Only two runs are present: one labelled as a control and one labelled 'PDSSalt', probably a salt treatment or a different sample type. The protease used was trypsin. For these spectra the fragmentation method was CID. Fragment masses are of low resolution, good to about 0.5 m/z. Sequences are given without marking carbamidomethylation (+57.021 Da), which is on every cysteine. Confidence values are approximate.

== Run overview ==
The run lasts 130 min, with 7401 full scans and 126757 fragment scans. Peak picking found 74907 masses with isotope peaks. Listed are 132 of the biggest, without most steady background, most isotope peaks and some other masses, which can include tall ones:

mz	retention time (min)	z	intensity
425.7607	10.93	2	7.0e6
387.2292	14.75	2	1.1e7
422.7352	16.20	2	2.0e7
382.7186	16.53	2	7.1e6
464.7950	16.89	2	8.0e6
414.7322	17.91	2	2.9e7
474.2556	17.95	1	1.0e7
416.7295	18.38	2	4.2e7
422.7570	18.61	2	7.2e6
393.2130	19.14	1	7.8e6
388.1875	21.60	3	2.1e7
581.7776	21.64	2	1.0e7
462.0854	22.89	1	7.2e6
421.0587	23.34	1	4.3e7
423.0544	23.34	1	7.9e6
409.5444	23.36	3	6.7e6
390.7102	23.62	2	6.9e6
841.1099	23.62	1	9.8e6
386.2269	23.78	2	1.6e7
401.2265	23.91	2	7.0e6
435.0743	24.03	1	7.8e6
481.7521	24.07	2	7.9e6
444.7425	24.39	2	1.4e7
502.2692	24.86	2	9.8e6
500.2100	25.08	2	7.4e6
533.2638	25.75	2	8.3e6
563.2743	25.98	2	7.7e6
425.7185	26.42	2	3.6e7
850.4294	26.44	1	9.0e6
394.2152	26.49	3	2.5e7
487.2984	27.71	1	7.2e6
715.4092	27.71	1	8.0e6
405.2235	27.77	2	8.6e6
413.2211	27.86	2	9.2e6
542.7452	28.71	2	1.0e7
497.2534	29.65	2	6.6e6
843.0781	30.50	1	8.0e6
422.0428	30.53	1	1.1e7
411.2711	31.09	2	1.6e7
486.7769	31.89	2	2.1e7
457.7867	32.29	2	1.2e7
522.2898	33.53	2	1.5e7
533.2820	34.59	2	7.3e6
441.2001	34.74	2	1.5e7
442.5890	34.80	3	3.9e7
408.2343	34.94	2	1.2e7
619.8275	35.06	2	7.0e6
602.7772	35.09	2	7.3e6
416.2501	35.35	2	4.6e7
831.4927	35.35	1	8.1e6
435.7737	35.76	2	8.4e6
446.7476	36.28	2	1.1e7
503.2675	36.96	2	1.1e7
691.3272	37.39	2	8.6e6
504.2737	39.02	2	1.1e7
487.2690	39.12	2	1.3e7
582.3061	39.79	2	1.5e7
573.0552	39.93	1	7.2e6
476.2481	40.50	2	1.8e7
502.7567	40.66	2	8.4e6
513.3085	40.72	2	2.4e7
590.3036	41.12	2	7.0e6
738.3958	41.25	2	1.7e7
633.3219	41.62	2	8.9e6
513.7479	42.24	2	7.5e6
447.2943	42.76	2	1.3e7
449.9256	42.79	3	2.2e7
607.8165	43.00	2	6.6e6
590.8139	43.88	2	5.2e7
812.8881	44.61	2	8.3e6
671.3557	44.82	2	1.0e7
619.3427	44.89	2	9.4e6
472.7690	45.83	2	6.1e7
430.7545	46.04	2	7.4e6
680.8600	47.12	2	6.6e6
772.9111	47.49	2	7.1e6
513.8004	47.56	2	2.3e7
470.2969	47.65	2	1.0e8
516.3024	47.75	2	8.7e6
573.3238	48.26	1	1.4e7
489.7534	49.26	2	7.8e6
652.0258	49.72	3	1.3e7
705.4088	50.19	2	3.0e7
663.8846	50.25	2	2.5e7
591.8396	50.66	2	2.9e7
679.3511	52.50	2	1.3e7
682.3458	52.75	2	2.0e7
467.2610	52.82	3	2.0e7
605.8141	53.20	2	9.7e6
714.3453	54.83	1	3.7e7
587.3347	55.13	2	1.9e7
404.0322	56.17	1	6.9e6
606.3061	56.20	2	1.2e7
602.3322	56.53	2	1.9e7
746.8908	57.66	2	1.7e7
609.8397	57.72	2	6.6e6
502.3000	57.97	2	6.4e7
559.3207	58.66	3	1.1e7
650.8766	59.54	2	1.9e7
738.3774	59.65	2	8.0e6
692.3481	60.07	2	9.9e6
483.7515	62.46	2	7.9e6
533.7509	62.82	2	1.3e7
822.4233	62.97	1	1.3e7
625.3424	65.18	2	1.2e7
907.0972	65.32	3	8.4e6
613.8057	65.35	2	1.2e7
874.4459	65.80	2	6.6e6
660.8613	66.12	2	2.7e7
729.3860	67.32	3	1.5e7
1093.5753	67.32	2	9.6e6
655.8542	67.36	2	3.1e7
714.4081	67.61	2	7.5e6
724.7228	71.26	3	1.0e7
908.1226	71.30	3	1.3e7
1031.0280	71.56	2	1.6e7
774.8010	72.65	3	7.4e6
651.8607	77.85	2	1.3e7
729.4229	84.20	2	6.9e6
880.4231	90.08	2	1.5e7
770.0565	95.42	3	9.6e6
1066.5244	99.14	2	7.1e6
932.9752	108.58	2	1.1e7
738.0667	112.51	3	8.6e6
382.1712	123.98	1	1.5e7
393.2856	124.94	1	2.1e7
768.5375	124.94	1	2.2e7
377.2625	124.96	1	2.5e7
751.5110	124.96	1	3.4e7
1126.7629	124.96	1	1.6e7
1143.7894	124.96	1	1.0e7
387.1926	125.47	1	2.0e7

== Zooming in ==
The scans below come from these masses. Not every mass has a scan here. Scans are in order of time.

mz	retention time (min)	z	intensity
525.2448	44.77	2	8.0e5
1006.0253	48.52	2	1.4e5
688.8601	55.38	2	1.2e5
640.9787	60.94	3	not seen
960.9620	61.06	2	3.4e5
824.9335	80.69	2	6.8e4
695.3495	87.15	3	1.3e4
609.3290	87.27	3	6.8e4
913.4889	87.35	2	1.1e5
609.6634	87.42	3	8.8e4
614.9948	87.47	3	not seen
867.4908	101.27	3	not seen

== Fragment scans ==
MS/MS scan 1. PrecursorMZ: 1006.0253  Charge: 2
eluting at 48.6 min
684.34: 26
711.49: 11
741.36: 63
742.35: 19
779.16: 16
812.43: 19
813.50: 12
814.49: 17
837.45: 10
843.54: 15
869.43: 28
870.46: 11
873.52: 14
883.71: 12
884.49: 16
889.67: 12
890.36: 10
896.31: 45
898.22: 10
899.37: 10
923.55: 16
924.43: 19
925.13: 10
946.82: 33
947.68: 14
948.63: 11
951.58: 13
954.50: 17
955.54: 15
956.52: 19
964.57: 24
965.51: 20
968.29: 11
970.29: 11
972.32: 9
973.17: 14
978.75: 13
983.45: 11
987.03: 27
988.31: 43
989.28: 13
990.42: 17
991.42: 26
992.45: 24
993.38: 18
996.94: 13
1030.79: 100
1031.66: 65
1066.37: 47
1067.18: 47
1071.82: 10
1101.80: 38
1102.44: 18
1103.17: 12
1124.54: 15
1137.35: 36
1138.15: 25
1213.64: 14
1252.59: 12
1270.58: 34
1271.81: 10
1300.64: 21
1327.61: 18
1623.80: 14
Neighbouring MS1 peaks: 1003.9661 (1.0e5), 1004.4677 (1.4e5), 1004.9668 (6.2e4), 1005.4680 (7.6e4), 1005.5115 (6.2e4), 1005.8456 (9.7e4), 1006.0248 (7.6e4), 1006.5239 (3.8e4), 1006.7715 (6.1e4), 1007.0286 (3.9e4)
ID: EVVAAAAVSDGTAGAGPGAAGLAK - 90%
Marked peaks: 684.34: y8, 711.49: b8, 741.36: y9, 742.35: y9 isotope, 812.43: y10, 813.50: y10 isotope, 869.43: y11, 870.46: y11 isotope, 996.94: parent-H2O++, 1124.54: b13-H2O, 1213.64: y15, 1252.59: b15-H2O, 1270.58: b15, 1300.64: y16, 1327.61: b16, 1623.80: b20

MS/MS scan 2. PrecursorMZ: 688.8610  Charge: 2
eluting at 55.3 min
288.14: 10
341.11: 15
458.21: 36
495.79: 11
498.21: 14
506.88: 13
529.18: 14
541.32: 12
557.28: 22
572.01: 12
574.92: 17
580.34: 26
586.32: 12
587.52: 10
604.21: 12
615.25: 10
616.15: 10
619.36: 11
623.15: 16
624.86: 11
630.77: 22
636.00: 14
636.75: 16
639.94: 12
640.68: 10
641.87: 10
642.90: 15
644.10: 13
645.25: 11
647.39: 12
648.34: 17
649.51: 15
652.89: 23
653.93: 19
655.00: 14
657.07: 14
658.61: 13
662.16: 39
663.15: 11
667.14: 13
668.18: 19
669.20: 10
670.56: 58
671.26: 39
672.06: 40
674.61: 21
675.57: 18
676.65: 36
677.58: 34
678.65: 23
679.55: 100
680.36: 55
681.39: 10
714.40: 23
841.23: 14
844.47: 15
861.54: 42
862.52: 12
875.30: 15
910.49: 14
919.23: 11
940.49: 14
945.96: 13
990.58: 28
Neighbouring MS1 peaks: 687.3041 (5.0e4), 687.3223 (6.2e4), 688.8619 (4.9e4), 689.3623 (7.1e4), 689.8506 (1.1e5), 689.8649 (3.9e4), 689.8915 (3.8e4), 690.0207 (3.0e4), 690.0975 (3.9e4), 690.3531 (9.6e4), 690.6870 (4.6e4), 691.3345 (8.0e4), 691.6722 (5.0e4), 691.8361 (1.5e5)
ID: ESGLEFQQGLIR - 99%
Marked peaks: 288.14: y2, 458.21: y4, 498.21: b5-H2O, 586.32: y5, 679.55: parent-H2O++, 714.40: y6, 861.54: y7, 862.52: y7 isotope, 990.58: y8

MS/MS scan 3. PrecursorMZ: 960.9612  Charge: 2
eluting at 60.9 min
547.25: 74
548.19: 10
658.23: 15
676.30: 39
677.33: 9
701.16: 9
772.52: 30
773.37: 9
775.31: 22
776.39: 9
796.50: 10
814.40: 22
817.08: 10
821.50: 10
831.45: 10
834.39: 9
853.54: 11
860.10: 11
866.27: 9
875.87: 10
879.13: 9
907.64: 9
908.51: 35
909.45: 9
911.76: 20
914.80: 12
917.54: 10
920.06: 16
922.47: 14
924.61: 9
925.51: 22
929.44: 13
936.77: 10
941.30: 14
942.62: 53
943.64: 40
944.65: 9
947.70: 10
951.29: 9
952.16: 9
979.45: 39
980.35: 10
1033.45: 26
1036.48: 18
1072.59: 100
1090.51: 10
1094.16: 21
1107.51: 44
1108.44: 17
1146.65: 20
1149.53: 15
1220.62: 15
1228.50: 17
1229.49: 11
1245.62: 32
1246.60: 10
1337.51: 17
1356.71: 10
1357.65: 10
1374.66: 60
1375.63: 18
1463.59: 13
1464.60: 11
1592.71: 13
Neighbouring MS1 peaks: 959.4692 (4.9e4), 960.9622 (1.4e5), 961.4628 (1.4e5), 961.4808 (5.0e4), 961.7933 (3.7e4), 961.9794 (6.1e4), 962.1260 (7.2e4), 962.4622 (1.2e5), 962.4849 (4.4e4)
ID: SQIEDQIQGFVEPSSEK - 99%
Marked peaks: 547.25: y5, 548.19: y5 isotope, 676.30: y6, 677.33: y6 isotope, 701.16: b6, 775.31: y7, 776.39: y7 isotope, 814.40: b7, 853.54: y15++, 908.51: y16-H2O++, 917.54: y16++, 922.47: y8, 925.51: b8-NH3, 942.62: b8, 943.64: b8 isotope, 952.16: parent-H2O++, 979.45: y9, 980.35: y9 isotope, 1090.51: y10-NH3, 1107.51: y10, 1108.44: y10 isotope, 1146.65: b10, 1220.62: y11, 1228.50: b11-NH3, 1229.49: b11-NH3 isotope, 1245.62: b11, 1246.60: b11 isotope, 1356.71: b12-H2O, 1374.66: b12, 1375.63: b12 isotope, 1463.59: y13, 1464.60: y13 isotope, 1592.71: y14

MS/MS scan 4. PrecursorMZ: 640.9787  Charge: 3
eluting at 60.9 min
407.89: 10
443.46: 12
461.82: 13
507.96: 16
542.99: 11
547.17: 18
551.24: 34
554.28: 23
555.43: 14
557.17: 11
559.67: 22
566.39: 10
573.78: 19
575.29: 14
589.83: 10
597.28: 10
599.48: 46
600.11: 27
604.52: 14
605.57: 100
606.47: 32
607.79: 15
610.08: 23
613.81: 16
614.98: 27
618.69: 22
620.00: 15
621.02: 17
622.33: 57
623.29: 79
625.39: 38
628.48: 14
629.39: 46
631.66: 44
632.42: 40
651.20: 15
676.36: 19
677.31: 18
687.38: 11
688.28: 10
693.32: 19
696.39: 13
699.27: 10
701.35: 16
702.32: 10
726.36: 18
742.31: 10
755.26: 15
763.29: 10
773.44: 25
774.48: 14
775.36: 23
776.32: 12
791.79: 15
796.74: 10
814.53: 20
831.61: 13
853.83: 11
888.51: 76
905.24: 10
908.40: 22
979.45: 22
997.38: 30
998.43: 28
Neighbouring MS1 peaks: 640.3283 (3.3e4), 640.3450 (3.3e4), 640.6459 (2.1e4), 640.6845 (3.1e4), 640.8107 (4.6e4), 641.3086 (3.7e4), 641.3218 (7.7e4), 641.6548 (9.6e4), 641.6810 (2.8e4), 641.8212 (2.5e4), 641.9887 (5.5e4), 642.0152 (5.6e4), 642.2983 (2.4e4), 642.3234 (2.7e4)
Same neutral mass as scan 3, at another charge and at about the same time. Shared peaks include scan 3's b6, y5, y6, y7 and y9.
ID: SQIEDQIQGFVEPSSEK - 90%
Marked peaks: 461.82: y8++, 547.17: y5, 554.28: y10++, 573.78: b10++, 623.29: b11++, 676.36: y6, 701.35: b6, 775.36: y7, 776.32: y7 isotope, 814.53: b7 or b15-H2O++, 979.45: y9

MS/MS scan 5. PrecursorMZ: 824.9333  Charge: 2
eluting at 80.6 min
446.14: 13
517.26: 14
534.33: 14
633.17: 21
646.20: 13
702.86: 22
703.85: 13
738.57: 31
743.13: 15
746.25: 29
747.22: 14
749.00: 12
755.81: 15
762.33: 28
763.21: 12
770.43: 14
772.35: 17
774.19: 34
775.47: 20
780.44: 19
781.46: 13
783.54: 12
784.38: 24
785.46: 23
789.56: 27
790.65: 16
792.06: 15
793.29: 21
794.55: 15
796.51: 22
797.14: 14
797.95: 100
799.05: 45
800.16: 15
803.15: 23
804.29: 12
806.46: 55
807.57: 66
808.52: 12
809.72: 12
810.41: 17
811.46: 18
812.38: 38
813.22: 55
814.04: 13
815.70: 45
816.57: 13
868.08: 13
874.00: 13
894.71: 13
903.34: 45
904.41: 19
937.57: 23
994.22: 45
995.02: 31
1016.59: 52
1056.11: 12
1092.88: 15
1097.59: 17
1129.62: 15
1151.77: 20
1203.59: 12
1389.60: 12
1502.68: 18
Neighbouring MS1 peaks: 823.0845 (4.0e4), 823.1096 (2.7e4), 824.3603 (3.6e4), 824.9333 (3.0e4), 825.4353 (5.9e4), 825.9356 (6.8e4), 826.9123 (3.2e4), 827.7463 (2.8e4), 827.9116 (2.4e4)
ID: LMFQLIEQEAADLK - 99%
Marked peaks: 446.14: y4, 517.26: y5, 633.17: b5, 646.20: y6, 702.86: y12++, 746.25: b6, 747.22: b6 isotope, 774.19: y7, 815.70: parent-H2O++, 903.34: y8, 904.41: y8 isotope, 1016.59: y9, 1129.62: y10, 1203.59: b10, 1389.60: b12, 1502.68: b13

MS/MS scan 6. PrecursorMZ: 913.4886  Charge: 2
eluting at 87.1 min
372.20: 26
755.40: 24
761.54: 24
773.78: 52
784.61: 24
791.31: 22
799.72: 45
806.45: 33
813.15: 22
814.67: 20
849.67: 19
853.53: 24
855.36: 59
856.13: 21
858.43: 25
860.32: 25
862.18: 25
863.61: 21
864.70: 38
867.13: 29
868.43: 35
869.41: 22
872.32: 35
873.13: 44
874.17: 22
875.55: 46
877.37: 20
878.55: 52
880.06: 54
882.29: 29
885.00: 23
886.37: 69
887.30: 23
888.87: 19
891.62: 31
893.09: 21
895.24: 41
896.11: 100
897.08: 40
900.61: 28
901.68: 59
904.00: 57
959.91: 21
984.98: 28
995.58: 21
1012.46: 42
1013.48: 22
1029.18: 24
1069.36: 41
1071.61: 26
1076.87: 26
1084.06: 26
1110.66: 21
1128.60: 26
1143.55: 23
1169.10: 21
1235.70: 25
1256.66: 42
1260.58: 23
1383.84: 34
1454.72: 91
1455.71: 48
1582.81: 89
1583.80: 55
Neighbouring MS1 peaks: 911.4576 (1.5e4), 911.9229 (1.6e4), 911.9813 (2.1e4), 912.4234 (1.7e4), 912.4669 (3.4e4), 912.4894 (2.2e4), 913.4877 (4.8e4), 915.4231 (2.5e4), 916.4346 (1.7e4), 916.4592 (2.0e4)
ID: SGPELTIEMILQAAQPK - 90%
Marked peaks: 372.20: y3, 755.40: y7, 868.43: y8, 869.41: y8 isotope, 1071.61: b10, 1110.66: y10-H2O, 1128.60: y10, 1383.84: b13, 1454.72: b14, 1582.81: b15, 1583.80: b15 isotope

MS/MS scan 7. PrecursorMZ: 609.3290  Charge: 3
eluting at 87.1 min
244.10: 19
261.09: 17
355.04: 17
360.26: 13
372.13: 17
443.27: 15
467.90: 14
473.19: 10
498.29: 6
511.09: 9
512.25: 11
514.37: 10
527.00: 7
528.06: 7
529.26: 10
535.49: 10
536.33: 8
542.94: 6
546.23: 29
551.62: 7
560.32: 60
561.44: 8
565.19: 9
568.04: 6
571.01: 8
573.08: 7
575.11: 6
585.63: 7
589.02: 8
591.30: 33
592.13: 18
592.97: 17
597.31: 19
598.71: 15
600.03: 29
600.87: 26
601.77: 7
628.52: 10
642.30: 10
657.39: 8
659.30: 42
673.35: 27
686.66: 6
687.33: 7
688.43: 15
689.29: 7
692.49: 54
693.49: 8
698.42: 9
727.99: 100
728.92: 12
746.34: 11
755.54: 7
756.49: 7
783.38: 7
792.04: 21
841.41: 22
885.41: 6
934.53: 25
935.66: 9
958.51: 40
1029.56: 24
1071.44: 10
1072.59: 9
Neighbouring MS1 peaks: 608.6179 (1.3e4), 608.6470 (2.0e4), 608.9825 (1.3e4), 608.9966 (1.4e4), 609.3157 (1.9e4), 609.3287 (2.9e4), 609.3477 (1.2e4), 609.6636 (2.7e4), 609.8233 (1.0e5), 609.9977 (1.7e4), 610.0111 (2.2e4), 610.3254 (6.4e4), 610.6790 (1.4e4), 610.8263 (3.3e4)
The same neutral mass as scan 6, in a different charge state and at about the same time. Shared peaks include scan 6's b10, y3 and y7.
ID: SGPELTIEMILQAAQPK - 99%
Marked peaks: 244.10: y2, 372.13: y3, 443.27: y4, 514.37: y5, 565.19: y10++, 642.30: y6, 692.49: b13++, 698.42: b7, 727.99: b14++, 755.54: y7, 792.04: b15++, 841.41: y15++, 958.51: b9, 1071.44: b10, 1072.59: b10 isotope

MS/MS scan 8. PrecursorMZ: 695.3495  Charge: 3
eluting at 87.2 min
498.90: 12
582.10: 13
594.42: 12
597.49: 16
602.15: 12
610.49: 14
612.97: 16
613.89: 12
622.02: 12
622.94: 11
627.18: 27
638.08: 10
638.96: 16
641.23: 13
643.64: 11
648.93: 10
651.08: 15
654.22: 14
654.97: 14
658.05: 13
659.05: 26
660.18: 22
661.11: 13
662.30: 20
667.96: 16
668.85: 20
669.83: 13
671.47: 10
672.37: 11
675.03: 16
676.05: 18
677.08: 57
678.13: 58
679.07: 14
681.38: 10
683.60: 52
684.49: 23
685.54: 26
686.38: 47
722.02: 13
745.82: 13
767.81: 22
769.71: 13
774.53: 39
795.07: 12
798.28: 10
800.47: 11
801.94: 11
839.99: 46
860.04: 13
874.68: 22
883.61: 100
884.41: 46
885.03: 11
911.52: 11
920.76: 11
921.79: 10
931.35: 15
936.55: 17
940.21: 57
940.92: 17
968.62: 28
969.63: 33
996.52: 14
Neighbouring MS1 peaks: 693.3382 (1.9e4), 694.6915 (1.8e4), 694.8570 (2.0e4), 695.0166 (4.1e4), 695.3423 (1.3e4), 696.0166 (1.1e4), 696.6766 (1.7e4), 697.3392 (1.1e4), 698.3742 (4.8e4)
ID: FGISMWDHLPTYILFDK at M+1 - 99%
Marked peaks: 498.90: y8++, 681.38: y11++, 774.53: y12++, 839.99: y13++, 883.61: y14++, 911.52: b15++, 940.21: y15++, 968.62: y16++, 996.52: y8

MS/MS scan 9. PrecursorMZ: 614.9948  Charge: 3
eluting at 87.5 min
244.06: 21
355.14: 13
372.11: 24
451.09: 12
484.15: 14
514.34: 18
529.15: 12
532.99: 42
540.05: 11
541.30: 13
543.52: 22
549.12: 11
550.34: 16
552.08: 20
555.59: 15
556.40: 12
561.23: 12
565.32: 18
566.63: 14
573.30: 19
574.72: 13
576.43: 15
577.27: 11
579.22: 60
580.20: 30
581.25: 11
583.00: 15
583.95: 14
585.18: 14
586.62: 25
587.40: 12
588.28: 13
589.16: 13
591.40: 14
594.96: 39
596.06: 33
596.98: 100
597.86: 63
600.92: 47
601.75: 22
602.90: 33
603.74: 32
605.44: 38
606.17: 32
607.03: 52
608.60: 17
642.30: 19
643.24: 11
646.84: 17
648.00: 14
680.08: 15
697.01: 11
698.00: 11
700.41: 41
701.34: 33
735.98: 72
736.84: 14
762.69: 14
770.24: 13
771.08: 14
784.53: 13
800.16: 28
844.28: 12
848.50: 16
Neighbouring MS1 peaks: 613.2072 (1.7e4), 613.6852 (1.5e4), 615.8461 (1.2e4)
ID: SGPELTIEM(+15.99)ILQAAQPK at M+1 - 70%
Marked peaks: 244.06: y2, 355.14: y3-NH3, 372.11: y3, 484.15: b5, 514.34: y5, 585.18: b6, 600.92: b11++, 642.30: y6, 680.08: y12++, 700.41: b13++, 735.98: b14++, 848.50: b16++

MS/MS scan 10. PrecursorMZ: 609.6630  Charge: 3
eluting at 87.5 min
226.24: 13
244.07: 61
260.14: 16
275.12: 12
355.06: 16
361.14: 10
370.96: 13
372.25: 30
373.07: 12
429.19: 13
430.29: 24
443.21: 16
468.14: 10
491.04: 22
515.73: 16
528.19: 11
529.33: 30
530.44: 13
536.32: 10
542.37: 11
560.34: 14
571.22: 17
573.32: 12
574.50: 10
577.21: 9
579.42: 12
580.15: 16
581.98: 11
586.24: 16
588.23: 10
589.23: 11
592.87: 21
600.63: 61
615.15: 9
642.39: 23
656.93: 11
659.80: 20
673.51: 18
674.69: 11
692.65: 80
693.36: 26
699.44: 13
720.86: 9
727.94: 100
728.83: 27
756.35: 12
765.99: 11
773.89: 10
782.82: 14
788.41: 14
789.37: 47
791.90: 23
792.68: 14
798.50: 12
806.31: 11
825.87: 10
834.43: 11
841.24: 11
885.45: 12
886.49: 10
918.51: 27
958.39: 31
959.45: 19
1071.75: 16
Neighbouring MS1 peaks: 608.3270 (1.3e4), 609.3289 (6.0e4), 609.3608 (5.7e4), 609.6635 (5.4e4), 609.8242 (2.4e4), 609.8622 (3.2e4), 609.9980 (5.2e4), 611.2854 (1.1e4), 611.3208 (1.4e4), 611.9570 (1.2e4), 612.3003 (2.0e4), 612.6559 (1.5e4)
ID: SGPELTIEMILQAAQPK at M+1 - 98%
Marked peaks: 244.07: y2, 372.25: y3, 443.21: y4, 536.32: b10++, 592.87: b11++, 642.39: y6, 656.93: b12++, 692.65: b13++, 727.94: b14++, 791.90: b15++, 958.39: b9, 959.45: b9 isotope

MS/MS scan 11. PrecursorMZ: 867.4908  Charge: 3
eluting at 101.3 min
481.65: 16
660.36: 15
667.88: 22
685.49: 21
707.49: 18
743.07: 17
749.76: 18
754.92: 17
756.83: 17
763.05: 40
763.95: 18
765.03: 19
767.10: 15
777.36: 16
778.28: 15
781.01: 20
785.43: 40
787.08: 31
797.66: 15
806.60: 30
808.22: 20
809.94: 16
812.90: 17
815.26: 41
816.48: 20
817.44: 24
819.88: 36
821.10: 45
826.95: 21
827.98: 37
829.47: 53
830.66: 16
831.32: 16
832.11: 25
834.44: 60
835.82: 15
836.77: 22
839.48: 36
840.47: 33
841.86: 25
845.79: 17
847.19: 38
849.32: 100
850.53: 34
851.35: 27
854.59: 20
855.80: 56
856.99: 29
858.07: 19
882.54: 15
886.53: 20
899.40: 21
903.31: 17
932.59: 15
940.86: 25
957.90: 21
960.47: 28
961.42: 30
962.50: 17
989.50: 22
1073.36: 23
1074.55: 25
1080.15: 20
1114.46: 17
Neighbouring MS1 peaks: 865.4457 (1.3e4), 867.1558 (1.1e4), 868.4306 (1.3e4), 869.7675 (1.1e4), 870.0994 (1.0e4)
ID: none found

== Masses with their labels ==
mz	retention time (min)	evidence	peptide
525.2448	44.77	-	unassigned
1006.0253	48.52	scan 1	EVVAAAAVSDGTAGAGPGAAGLAK
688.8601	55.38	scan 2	ESGLEFQQGLIR
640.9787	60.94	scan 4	SQIEDQIQGFVEPSSEK
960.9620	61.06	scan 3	SQIEDQIQGFVEPSSEK
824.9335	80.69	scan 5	LMFQLIEQEAADLK
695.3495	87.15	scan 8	FGISMWDHLPTYILFDK at M+1
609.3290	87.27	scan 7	SGPELTIEMILQAAQPK
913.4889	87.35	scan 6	SGPELTIEMILQAAQPK
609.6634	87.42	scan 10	SGPELTIEMILQAAQPK at M+1
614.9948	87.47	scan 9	SGPELTIEM(+15.99)ILQAAQPK at M+1 (uncertain)
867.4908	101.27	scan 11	unassigned